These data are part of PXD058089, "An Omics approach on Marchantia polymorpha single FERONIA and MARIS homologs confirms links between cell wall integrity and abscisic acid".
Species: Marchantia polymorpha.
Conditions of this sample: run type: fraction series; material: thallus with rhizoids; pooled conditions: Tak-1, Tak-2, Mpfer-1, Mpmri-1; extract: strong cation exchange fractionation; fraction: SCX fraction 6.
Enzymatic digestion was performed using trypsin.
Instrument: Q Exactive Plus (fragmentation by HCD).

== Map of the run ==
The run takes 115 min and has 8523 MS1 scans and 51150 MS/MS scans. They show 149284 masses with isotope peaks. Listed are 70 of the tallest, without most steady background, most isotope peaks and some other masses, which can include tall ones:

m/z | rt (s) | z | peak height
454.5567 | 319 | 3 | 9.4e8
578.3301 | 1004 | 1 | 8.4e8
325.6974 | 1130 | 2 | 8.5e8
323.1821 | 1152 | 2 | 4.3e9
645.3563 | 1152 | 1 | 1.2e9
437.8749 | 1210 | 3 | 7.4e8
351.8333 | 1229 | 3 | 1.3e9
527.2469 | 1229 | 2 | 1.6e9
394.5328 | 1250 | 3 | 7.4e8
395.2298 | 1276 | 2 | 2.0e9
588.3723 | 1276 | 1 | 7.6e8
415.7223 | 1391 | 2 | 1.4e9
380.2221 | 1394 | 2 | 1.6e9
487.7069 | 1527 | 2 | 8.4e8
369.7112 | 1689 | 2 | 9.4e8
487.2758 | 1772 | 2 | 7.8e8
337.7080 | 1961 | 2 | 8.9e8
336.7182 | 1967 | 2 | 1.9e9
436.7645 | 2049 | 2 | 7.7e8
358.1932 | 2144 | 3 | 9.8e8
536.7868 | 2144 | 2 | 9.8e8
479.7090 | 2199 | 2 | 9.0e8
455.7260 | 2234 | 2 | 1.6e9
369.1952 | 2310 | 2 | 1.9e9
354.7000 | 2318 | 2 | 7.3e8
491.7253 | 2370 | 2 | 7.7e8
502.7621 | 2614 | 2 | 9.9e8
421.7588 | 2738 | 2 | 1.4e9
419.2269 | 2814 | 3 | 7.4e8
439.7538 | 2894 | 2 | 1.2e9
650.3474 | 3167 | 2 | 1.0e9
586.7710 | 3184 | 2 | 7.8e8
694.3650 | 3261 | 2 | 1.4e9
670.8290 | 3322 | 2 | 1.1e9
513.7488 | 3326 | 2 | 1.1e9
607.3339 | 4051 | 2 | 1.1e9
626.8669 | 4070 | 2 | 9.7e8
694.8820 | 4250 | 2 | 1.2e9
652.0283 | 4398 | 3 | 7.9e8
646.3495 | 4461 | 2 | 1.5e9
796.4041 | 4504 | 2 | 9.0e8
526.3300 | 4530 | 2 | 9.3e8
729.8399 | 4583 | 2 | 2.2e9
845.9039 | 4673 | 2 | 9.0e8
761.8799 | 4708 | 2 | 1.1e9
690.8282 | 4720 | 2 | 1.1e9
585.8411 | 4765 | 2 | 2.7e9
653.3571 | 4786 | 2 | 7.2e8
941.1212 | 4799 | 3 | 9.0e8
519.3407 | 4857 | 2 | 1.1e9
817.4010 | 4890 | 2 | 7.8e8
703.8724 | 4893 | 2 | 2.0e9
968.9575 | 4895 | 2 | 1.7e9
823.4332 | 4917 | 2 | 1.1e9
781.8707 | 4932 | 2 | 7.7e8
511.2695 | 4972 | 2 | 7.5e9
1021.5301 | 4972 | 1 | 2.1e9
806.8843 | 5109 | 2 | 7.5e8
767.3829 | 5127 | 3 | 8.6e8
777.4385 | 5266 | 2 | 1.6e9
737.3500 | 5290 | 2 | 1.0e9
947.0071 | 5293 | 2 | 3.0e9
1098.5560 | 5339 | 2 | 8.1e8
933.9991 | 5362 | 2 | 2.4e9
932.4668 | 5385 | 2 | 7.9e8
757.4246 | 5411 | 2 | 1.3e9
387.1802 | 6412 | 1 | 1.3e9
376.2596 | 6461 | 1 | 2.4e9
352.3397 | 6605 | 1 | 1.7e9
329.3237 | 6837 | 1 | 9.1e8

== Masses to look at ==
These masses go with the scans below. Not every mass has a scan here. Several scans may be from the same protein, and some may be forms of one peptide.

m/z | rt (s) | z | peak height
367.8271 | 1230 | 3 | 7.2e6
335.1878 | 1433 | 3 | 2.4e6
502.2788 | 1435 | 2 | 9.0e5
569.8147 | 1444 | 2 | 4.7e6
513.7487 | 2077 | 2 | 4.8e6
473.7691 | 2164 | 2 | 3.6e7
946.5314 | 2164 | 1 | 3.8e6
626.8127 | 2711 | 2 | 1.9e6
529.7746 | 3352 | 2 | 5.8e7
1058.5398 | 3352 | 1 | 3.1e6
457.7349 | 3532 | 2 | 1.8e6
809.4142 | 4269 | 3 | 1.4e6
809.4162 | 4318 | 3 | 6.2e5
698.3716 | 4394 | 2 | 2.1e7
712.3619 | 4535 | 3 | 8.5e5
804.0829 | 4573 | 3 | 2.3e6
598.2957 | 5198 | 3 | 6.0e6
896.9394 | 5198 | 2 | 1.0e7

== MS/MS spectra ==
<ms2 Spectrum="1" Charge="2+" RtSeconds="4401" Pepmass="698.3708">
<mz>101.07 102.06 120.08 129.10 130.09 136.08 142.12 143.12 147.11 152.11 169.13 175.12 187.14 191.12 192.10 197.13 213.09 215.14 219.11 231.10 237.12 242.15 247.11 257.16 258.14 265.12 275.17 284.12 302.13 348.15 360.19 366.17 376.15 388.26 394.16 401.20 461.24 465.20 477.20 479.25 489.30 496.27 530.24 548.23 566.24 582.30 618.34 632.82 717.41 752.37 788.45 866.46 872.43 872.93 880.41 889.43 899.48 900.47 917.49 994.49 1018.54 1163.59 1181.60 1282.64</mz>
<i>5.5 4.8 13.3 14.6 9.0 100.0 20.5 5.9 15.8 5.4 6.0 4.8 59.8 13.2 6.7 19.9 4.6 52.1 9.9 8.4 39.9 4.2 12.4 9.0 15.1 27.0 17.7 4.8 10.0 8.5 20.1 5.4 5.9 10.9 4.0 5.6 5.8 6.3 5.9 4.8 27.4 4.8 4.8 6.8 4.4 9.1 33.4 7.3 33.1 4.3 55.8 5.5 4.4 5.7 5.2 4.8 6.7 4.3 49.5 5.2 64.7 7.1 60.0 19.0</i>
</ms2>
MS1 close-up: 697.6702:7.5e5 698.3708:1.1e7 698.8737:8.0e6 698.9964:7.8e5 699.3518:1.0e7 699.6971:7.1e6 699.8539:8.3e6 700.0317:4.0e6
Leading candidate: ITYTEAVETLQK
Certainty: 0.99
Fragment matches: 147.11 y1, 275.17 y2, 388.26 y3, 489.30 y4, 618.34 y5, 717.41 y6, 788.45 y7, 917.49 y8, 1018.54 y9, 1181.60 y10, 1282.64 y11, 215.14 b2, 479.25 b4, 129.10 y1-H2O, 130.09 y1-NH3, 257.16 y2-H2O, 258.14 y2-NH3, 899.48 y8-H2O, 900.47 y8-NH3, 1163.59 y10-H2O, 582.30 y10-H2O^2, 632.82 y11-H2O^2, 197.13 b2-H2O, 360.19 b3-H2O, 461.24 b4-H2O, 889.43 b8-H2O, 187.14 a2, 213.09 TE-H2O internal, 231.10 TE internal, 237.12 TY-CO internal, 242.15 LQ internal, 247.11 TY-H2O internal, 265.12 TY internal, 284.12 TEA-H2O internal, 302.13 TEA internal, 348.15 TYT-H2O internal, 366.17 TYT internal, 376.15 YTE-H2O internal, 394.16 YTE internal, 401.20 TEAV internal, 465.20 YTEA internal, 101.07 Imm-Q, 102.06 Imm-E, 136.08 Imm-Y

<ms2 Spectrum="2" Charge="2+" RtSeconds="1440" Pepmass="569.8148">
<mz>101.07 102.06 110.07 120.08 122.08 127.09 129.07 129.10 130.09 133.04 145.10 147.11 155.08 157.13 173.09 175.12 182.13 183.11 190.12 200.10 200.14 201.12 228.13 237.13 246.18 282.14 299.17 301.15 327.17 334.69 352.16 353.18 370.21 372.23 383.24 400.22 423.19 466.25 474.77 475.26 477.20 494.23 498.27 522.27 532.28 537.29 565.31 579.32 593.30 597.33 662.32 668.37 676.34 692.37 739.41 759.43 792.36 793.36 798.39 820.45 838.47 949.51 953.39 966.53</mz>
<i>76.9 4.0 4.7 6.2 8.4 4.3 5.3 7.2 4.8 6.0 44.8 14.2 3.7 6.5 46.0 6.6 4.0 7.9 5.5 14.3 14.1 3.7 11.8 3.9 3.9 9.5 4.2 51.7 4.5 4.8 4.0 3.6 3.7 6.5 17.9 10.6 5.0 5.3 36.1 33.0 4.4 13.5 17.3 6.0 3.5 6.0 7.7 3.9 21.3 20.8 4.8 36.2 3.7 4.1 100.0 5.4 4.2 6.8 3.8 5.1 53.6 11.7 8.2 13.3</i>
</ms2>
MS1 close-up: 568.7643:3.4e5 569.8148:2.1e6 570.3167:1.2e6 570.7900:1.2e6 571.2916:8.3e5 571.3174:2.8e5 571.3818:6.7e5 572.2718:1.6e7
Leading candidate: TAQVAAVDHVK
Certainty: 0.99
Fragment matches: 147.11 y1, 246.18 y2, 383.24 y3, 498.27 y4, 597.33 y5, 299.17 y5^2, 668.37 y6, 334.69 y6^2, 739.41 y7, 370.21 y7^2, 838.47 y8, 966.53 y9, 173.09 b2, 301.15 b3, 400.22 b4, 129.10 y1-H2O, 130.09 y1-NH3, 579.32 y5-H2O, 949.51 y9-NH3, 474.77 y9-H2O^2, 475.26 y9-NH3^2, 155.08 b2-H2O, 145.10 a2, 372.23 a4, 200.10 AQ internal, 200.14 QV-CO internal, 228.13 QV internal, 237.13 HV internal, 352.16 VDH internal, 423.19 AVDH internal, 101.07 Imm-Q, 110.07 Imm-H

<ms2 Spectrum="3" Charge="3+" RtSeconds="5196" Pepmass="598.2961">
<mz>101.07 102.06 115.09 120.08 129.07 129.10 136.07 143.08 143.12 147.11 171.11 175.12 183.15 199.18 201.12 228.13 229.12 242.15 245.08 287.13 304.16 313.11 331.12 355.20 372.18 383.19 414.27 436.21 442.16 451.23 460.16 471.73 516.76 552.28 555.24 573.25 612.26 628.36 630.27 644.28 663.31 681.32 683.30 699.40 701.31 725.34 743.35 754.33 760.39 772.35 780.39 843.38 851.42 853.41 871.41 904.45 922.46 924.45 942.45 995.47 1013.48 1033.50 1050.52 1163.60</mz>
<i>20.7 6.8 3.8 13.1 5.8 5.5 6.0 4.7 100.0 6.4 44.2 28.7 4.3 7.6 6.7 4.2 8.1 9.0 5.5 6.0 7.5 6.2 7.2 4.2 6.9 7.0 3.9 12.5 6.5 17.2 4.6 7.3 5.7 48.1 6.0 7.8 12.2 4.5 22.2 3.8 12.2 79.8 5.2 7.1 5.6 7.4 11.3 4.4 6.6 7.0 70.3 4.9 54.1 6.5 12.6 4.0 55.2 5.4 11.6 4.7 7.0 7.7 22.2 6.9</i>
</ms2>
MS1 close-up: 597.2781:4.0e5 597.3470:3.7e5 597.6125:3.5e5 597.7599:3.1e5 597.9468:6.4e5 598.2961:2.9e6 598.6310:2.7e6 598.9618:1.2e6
Leading candidate: AVGGTDELQAAVETFER
Certainty: 0.99
Fragment matches: 175.12 y1, 304.16 y2, 451.23 y3, 552.28 y4, 681.32 y5, 780.39 y6, 851.42 y7, 922.46 y8, 1050.52 y9, 1163.60 y10, 171.11 b2, 228.13 b3, 630.27 b7, 743.35 b8, 871.41 b9, 942.45 b10, 1013.48 b11, 287.13 y2-NH3, 663.31 y5-H2O, 904.45 y8-H2O, 1033.50 y9-NH3, 516.76 y9-H2O^2, 612.26 b7-H2O, 725.34 b8-H2O, 995.47 b11-H2O, 143.12 a2, 115.09 AA-CO internal, 143.08 AA internal, 201.12 VE-CO internal, 229.12 VE internal, 242.15 LQ internal, 245.08 DE internal, 331.12 GGTD internal, 101.07 Imm-Q, 102.06 Imm-E, 120.08 Imm-F

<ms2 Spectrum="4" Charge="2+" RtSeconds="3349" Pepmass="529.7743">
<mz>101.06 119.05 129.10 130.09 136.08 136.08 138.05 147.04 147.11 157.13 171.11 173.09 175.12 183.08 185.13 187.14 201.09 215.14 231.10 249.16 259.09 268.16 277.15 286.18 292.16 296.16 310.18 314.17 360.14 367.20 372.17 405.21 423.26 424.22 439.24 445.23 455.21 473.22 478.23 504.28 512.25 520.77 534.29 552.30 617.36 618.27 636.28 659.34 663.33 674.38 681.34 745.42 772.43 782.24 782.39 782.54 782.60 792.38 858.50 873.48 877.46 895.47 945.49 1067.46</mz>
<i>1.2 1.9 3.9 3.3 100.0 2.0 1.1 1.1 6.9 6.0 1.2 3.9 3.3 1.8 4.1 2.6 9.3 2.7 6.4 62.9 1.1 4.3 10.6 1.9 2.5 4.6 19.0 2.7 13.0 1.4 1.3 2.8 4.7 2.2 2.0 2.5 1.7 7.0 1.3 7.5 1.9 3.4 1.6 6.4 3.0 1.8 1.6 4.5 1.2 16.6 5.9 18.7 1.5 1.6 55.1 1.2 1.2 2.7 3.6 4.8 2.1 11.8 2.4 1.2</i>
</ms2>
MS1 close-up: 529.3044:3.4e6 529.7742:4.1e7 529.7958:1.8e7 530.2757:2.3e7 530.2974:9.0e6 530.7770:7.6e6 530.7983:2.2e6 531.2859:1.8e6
Leading candidate: YLTEEIYK
Certainty: 0.99
Fragment matches: 147.11 y1, 310.18 y2, 423.26 y3, 552.30 y4, 681.34 y5, 782.39 y6, 895.47 y7, 277.15 b2, 636.28 b5, 129.10 y1-H2O, 130.09 y1-NH3, 292.16 y2-H2O, 534.29 y4-H2O, 663.33 y5-H2O, 877.46 y7-H2O, 439.24 y7-H2O^2, 618.27 b5-H2O, 249.16 a2, 520.77 prec-H2O^2, 187.14 LT-CO internal, 215.14 LT internal, 231.10 TE internal, 259.09 EE internal, 360.14 TEE internal, 372.17 EEI internal, 473.22 LTEE internal, 136.08 Imm-Y
Probably co-isolated: EAIAGIVTER (2+), giving 175.12 y1, 201.09 b2, 314.17 b3, 405.21 y3, 504.28 y4, 617.36 y5, 674.38 y6, 745.42 y7, 858.50 y8

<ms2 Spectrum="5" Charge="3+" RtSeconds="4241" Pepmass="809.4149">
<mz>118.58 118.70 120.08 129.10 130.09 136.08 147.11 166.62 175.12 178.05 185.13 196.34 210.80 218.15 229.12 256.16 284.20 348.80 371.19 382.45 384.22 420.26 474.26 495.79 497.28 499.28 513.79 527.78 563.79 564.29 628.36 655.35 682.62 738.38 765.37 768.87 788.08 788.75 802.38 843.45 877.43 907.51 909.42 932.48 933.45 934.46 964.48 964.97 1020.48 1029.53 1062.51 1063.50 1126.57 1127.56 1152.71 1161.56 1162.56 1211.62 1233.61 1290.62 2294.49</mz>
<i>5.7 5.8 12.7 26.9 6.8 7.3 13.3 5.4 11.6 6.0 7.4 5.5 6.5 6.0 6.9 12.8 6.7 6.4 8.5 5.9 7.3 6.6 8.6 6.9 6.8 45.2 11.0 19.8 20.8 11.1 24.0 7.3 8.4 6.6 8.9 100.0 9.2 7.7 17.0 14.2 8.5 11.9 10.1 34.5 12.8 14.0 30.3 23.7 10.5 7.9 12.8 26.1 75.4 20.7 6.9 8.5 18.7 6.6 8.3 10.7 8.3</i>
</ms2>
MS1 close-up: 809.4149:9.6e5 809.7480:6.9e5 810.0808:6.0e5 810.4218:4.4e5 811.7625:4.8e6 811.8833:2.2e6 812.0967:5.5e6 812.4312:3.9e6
Leading candidate: KQEIPPTLM(ox)VM(ox)PGESQPEALAK
Certainty: 0.90
Fragment matches: 147.11 y1, 218.15 y2, 628.36 y6, 843.45 y8, 1029.53 y10, 1126.57 y11, 563.79 y11^2, 964.48 y18^2, 499.28 b4, 907.51 b8, 527.78 b9^2, 129.10 y1-H2O, 130.09 y1-NH3, 932.48 y18-CH4SO^2, 120.08 b2-H2O^2, 788.08 prec-CH4SO^3, 256.16 ALA internal, 371.19 QEI internal, 655.35 PPTLM(ox)V internal

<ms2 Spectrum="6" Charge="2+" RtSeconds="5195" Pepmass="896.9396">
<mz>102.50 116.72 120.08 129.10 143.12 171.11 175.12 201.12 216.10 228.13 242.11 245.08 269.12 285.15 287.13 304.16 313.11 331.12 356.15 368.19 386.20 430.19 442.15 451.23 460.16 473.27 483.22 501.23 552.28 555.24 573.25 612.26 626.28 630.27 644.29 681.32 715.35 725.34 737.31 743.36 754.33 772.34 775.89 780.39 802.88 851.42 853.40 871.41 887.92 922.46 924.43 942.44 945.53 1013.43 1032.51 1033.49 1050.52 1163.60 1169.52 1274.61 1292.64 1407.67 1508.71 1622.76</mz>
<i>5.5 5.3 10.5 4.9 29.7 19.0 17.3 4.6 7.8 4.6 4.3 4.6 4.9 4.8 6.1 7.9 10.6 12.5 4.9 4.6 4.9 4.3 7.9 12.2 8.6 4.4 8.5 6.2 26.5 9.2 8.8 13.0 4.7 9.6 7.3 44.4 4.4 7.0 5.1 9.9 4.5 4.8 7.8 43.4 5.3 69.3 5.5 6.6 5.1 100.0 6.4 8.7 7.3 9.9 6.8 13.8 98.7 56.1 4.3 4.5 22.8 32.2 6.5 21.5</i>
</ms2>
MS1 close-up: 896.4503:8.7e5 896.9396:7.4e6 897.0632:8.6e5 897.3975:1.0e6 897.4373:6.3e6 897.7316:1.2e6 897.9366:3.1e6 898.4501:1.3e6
The same neutral mass as scan 3, at another charge and at about the same time. Recurring here: that scan's y3, y4, y5, y6, y7, y8, y9 and y10.
Leading candidate: AVGGTDELQAAVETFER
Certainty: 0.99
Fragment matches: 175.12 y1, 304.16 y2, 451.23 y3, 552.28 y4, 681.32 y5, 780.39 y6, 851.42 y7, 922.46 y8, 1050.52 y9, 1163.60 y10, 1292.64 y11, 1407.67 y12, 1508.71 y13, 1622.76 y15, 171.11 b2, 228.13 b3, 285.15 b4, 386.20 b5, 501.23 b6, 630.27 b7, 743.36 b8, 871.41 b9, 287.13 y2-NH3, 1032.51 y9-H2O, 1033.49 y9-NH3, 802.88 y15-H2O^2, 368.19 b5-H2O, 483.22 b6-H2O, 612.26 b7-H2O, 725.34 b8-H2O, 853.40 b9-H2O, 924.43 b10-H2O, 143.12 a2, 216.10 GGT internal, 245.08 DE internal, 331.12 GGTD internal, 120.08 Imm-F

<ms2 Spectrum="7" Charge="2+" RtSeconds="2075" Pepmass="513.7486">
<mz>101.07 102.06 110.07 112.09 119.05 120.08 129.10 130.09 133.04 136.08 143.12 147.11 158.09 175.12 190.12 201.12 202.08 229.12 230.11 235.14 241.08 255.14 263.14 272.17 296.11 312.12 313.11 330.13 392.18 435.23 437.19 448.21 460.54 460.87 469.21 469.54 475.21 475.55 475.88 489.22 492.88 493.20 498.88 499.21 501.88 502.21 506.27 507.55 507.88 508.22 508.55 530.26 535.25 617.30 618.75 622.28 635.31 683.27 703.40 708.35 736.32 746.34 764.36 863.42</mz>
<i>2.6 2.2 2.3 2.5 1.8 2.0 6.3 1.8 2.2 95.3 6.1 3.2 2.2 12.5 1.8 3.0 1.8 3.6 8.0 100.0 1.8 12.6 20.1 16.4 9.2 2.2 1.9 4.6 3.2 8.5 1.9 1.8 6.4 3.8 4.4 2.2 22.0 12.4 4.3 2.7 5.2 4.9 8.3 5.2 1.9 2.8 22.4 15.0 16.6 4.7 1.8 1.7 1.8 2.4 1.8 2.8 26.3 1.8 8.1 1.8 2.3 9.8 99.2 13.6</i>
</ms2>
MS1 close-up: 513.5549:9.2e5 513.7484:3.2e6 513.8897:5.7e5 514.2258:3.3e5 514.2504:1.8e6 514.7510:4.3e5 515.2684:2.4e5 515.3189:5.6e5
Leading candidate: YVEEAYPR
Certainty: 0.99
Fragment matches: 175.12 y1, 272.17 y2, 435.23 y3, 506.27 y4, 635.31 y5, 764.36 y6, 863.42 y7, 263.14 b2, 392.18 b3, 158.09 y1-NH3, 255.14 y2-NH3, 617.30 y5-H2O, 746.34 y6-H2O, 235.14 a2, 201.12 VE-CO internal, 229.12 VE internal, 330.13 EEA internal, 102.06 Imm-E, 112.09 Imm-R-NH3, 136.08 Imm-Y

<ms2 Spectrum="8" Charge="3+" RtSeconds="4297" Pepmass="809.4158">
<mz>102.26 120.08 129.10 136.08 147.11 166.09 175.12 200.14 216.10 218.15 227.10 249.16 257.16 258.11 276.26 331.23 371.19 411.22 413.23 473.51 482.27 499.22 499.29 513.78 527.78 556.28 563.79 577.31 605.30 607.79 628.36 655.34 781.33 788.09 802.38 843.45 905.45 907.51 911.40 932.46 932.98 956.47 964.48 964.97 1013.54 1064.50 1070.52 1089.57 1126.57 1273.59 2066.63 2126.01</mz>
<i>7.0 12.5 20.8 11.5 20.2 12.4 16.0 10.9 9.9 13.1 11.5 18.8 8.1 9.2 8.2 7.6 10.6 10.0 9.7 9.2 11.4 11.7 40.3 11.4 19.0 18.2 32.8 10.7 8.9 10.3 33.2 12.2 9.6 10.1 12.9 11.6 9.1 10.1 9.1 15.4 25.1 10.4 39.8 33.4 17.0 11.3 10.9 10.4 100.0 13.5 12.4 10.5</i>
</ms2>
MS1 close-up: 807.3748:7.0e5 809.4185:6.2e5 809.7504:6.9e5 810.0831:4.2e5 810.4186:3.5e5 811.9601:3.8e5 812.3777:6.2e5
Same precursor as scan 5. Recurring here: scan 5's b9^2, y1, y2, y6, y8, y11, y11^2 and y18^2.
Leading candidate: KQEIPPTLM(ox)VM(ox)PGESQPEALAK
Certainty: 0.99
Fragment matches: 147.11 y1, 218.15 y2, 331.23 y3, 628.36 y6, 843.45 y8, 1126.57 y11, 563.79 y11^2, 1273.59 y12, 964.48 y18^2, 257.16 b2, 499.29 b4, 907.51 b8, 527.78 b9^2, 577.31 b10^2, 129.10 y1-H2O, 200.14 y2-H2O, 413.23 y8-H2O^2, 120.08 b2-H2O^2, 482.27 b4-NH3, 216.10 SQ internal, 227.10 PE internal, 258.11 QE internal, 371.19 QEI internal, 556.28 PPTLM(ox) internal, 655.34 PPTLM(ox)V internal

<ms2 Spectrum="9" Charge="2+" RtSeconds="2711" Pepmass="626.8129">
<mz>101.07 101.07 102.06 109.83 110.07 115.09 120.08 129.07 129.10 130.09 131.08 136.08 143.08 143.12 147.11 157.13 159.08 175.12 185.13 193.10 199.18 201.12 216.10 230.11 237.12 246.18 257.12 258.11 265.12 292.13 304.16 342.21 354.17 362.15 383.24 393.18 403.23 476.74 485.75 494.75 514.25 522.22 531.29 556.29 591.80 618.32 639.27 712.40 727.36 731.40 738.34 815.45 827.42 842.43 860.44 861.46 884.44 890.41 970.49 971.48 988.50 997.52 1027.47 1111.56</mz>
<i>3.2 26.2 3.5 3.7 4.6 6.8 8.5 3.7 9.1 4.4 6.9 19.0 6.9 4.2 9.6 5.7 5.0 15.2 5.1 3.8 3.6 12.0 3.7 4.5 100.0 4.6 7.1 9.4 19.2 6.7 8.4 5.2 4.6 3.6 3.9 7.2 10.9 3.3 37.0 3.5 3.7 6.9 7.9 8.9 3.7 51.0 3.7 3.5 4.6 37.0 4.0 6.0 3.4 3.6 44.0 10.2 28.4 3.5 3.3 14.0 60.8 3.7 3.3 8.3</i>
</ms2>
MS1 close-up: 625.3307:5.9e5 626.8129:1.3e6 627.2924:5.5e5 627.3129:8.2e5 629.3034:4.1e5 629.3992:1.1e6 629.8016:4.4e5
Leading candidate: TYQELSQVER
Certainty: 0.99
Fragment matches: 175.12 y1, 304.16 y2, 403.23 y3, 531.29 y4, 618.32 y5, 731.40 y6, 860.44 y7, 988.50 y8, 494.75 y8^2, 265.12 b2, 393.18 b3, 522.22 b4, 842.43 y7-H2O, 970.49 y8-H2O, 971.48 y8-NH3, 485.75 y8-H2O^2, 237.12 a2, 201.12 LS internal, 216.10 SQ internal, 230.11 QE-CO internal, 258.11 QE internal, 292.13 YQ internal, 101.07 Imm-Q, 102.06 Imm-E, 136.08 Imm-Y

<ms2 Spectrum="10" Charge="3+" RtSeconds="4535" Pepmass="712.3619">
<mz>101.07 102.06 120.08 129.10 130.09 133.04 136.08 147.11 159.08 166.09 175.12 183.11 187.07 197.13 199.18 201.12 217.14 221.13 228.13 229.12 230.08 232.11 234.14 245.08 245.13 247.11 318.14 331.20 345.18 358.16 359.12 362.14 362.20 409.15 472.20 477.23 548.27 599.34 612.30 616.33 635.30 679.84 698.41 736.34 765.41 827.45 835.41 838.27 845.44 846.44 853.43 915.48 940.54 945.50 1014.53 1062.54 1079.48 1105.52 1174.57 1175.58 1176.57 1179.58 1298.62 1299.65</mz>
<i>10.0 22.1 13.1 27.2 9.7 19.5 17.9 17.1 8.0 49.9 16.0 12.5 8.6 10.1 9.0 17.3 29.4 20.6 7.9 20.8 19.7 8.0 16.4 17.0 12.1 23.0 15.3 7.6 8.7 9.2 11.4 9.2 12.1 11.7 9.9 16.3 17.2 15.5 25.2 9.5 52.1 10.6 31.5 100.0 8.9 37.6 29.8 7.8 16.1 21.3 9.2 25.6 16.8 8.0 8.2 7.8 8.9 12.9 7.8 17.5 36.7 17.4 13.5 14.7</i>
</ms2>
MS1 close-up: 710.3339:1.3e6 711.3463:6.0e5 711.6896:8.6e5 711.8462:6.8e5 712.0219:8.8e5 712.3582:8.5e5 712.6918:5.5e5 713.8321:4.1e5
Leading candidate: KIDELVEINDEVTSADQSK with an M+2 precursor
Certainty: 0.98
Fragment matches: 147.11 y1, 234.14 y2, 362.20 y3, 477.23 y4, 548.27 y5, 635.30 y6, 736.34 y7, 835.41 y8, 1079.48 y10, 599.34 b5, 698.41 b6, 827.45 b7, 940.54 b8, 129.10 y1-H2O, 130.09 y1-NH3, 345.18 y3-NH3, 358.16 IDE internal, 359.12 NDE internal, 472.20 EIND internal, 101.07 Imm-Q, 102.06 Imm-E

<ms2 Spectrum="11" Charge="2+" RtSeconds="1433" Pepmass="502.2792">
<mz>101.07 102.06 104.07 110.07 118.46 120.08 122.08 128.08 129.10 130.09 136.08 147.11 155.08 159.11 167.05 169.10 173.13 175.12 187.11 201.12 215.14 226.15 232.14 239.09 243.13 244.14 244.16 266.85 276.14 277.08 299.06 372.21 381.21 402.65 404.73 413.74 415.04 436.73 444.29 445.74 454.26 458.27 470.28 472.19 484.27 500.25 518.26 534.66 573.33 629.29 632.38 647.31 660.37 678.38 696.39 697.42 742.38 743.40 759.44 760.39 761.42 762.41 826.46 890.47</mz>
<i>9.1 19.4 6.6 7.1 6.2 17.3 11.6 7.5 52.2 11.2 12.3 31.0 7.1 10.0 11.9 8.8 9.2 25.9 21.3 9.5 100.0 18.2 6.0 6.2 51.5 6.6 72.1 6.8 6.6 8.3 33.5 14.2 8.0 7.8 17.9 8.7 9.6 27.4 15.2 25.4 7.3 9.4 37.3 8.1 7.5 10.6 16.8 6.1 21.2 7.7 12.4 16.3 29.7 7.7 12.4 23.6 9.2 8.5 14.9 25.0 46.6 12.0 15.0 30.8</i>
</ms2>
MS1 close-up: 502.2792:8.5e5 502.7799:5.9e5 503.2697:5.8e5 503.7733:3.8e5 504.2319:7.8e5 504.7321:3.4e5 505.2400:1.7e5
Leading candidate: LEEM(ox)KLPK
Certainty: 0.99
Fragment matches: 147.11 y1, 244.16 y2, 632.38 y5, 761.42 y6, 381.21 y6^2, 890.47 y7, 445.74 y7^2, 243.13 b2, 647.31 b5, 760.39 b6, 129.10 y1-H2O, 130.09 y1-NH3, 226.15 y2-H2O, 697.42 y6-CH4SO, 743.40 y6-H2O, 372.21 y6-H2O^2, 826.46 y7-CH4SO, 413.74 y7-CH4SO^2, 436.73 y7-H2O^2, 629.29 b5-H2O, 696.39 b6-CH4SO, 742.38 b6-H2O, 215.14 a2, 470.28 prec-CH4SO^2, 276.14 M(ox)K internal, 277.08 EM(ox) internal, 518.26 EM(ox)KL internal, 102.06 Imm-E

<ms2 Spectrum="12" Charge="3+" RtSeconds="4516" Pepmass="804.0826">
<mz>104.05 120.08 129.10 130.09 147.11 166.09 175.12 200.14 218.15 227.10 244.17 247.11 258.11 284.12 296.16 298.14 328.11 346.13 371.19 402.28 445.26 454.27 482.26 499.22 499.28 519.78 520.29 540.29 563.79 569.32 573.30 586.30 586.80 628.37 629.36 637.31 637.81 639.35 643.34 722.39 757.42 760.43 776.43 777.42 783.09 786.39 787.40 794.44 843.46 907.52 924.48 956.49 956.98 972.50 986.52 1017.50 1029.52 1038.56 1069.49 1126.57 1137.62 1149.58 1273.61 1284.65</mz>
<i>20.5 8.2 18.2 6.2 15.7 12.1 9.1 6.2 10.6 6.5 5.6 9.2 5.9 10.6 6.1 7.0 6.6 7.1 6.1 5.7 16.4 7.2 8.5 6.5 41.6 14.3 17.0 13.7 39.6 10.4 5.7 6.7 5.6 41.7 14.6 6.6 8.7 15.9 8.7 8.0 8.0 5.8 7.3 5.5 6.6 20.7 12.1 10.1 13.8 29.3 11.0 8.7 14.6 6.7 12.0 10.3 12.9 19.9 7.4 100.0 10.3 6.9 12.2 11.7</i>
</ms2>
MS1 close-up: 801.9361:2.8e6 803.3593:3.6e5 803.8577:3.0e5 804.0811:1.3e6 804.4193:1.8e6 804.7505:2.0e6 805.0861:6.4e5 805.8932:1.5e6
Compared with scan 5, this peptide measures about 16.00 Da lighter. The peaks in common include scan 5's b8, y1, y2, y6, y8, y10, y11 and y11^2. Shifted by that mass, divided by the ion's charge: that scan's b9^2 to 519.78, y18^2 to 956.49.
Leading candidate: KQEIPPTLMVM(ox)PGESQPEALAK
Certainty: 0.99
Fragment matches: 147.11 y1, 218.15 y2, 402.28 y4, 628.37 y6, 843.46 y8, 972.50 y9, 1029.52 y10, 1126.57 y11, 563.79 y11^2, 1273.61 y12, 637.31 y12^2, 956.49 y18^2, 499.28 b4, 794.44 b7, 907.52 b8, 454.27 b8^2, 1038.56 b9, 519.78 b9^2, 1137.62 b10, 569.32 b10^2, 1284.65 b11, 129.10 y1-H2O, 130.09 y1-NH3, 200.14 y2-H2O, 924.48 y18-CH4SO^2, 120.08 b2-H2O^2, 482.26 b4-NH3, 776.43 b7-H2O, 777.42 b7-NH3, 445.26 b8-H2O^2, 227.10 PE internal, 247.11 VM(ox) internal, 258.11 QE internal, 284.12 PGE internal, 296.16 PPT internal, 298.14 PEA internal, 371.19 QEI internal, 499.22 PGESQ internal, 540.29 PPTLM internal, 639.35 PPTLMV internal, 104.05 Imm-M, 520.29 b9^2+i, 637.81 y12^2+i, 956.98 y18^2+i

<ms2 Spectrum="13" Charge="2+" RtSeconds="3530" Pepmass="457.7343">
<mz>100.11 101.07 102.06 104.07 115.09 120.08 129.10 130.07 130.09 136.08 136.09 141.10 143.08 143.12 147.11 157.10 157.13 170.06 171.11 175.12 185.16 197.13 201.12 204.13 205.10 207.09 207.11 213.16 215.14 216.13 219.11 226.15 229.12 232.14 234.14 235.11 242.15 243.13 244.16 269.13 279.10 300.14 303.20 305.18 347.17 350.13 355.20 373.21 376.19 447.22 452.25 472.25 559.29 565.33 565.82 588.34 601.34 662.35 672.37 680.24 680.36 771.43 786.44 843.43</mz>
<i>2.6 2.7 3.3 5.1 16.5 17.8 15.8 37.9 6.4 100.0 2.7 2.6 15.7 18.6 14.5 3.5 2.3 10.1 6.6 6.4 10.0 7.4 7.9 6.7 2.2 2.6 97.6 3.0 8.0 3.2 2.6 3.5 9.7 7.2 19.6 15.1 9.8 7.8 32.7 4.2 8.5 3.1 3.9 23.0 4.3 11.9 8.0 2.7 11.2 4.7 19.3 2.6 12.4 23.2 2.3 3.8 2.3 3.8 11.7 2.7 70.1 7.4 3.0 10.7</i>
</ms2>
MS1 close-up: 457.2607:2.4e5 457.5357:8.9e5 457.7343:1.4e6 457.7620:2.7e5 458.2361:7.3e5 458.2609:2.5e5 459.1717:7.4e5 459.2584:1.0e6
Leading candidate: AYDLFASK
Certainty: 0.99
Fragment matches: 147.11 y1, 234.14 y2, 305.18 y3, 452.25 y4, 565.33 y5, 680.36 y6, 843.43 y7, 235.11 b2, 350.13 b3, 129.10 y1-H2O, 130.09 y1-NH3, 216.13 y2-H2O, 662.35 y6-H2O, 207.11 a2, 201.12 DL-CO internal, 219.11 FA internal, 229.12 DL internal, 279.10 YD internal, 376.19 DLF internal, 447.22 DLFA internal, 120.08 Imm-F, 136.08 Imm-Y
Probably co-isolated: AAVLWEPK (2+), giving 143.08 b2, 242.15 b3, 244.16 y2, 373.21 y3, 559.29 y4, 672.37 y5, 771.43 y6

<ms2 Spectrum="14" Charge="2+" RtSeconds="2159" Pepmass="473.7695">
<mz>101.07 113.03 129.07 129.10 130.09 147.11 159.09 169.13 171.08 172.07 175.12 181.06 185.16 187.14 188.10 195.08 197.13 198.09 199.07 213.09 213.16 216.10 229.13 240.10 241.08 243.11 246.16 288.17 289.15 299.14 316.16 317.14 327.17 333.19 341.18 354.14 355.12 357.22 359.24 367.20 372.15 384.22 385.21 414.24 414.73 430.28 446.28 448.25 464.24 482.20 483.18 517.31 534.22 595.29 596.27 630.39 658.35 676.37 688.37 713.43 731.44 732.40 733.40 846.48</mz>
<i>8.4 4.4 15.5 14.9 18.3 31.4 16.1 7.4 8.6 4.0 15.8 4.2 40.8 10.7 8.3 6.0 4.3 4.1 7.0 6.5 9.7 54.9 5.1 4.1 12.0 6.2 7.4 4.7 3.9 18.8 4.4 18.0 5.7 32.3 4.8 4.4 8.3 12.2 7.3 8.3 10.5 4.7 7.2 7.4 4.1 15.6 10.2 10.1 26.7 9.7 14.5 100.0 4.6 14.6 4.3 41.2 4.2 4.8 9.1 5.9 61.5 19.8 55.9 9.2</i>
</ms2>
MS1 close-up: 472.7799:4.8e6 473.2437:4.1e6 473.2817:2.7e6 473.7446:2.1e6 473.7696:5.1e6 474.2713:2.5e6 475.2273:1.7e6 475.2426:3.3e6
Leading candidate: TNTISAIAR
Certainty: 0.99
Fragment matches: 175.12 y1, 246.16 y2, 359.24 y3, 430.28 y4, 517.31 y5, 630.39 y6, 731.44 y7, 216.10 b2, 317.14 b3, 229.13 y2-NH3, 713.43 y7-H2O, 357.22 y7-H2O^2, 414.24 y8-H2O^2, 414.73 y8-NH3^2, 198.09 b2-H2O, 199.07 b2-NH3, 299.14 b3-H2O, 188.10 a2, 289.15 a3

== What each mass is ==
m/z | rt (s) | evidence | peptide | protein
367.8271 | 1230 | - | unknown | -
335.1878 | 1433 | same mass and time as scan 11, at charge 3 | LEEM(ox)KLPK | asparagine--tRNA ligase (A0A176VRX9)
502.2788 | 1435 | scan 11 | LEEM(ox)KLPK | asparagine--tRNA ligase (A0A176VRX9)
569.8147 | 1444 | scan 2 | TAQVAAVDHVK | F-actin-capping protein subunit alpha (A0A176WLY1)
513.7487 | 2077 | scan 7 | YVEEAYPR | F-actin-capping protein subunit alpha (A0A176WLY1)
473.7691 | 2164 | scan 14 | TNTISAIAR | asparagine--tRNA ligase (A0A176VRX9)
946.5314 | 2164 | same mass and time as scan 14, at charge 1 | TNTISAIAR | asparagine--tRNA ligase (A0A176VRX9)
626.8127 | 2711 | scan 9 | TYQELSQVER | AP2/ERF domain-containing protein (A0AAF6BGW2)
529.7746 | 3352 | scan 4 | YLTEEIYK | asparagine--tRNA ligase (A0A176VRX9)
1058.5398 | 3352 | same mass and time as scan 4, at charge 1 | YLTEEIYK | asparagine--tRNA ligase (A0A176VRX9)
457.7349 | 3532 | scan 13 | AYDLFASK | AP2/ERF domain-containing protein (A0AAF6BGW2)
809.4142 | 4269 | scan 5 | KQEIPPTLM(ox)VM(ox)PGESQPEALAK | asparagine--tRNA ligase (A0A176VRX9)
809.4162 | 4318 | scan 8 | KQEIPPTLM(ox)VM(ox)PGESQPEALAK | asparagine--tRNA ligase (A0A176VRX9)
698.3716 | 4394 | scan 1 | ITYTEAVETLQK | asparagine--tRNA ligase (A0A176VRX9)
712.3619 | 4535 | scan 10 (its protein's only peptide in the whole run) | KIDELVEINDEVTSADQSK with an M+2 precursor | Glutamine-dependent NAD(+) synthetase (A0AAF6BMU8) (rests on one peptide)
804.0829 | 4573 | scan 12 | KQEIPPTLMVM(ox)PGESQPEALAK | asparagine--tRNA ligase (A0A176VRX9)
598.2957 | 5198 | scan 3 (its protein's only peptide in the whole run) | AVGGTDELQAAVETFER | Uncharacterized protein (A0AAF6B699) (rests on one peptide)
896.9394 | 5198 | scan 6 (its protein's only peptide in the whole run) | AVGGTDELQAAVETFER | Uncharacterized protein (A0AAF6B699) (rests on one peptide)

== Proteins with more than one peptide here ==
- Scans 1, 4, 5, 8, 11, 12 and 14: 5 peptides of asparagine--tRNA ligase (AXG93_285s1040, A0A176VRX9). These scans cover residues 193-201, 252-273, 405-416, 439-446 and 502-509 of its 561 residues.
- Scans 2 and 7: 2 peptides of F-actin-capping protein subunit alpha (AXG93_4689s1380, A0A176WLY1). These scans cover residues 133-143 and 176-183 of its 355 residues.
- Scans 9 and 13: 2 peptides of AP2/ERF domain-containing protein (Mp_5g10280, A0AAF6BGW2). These scans cover residues 414-421 and 519-528 of its 750 residues.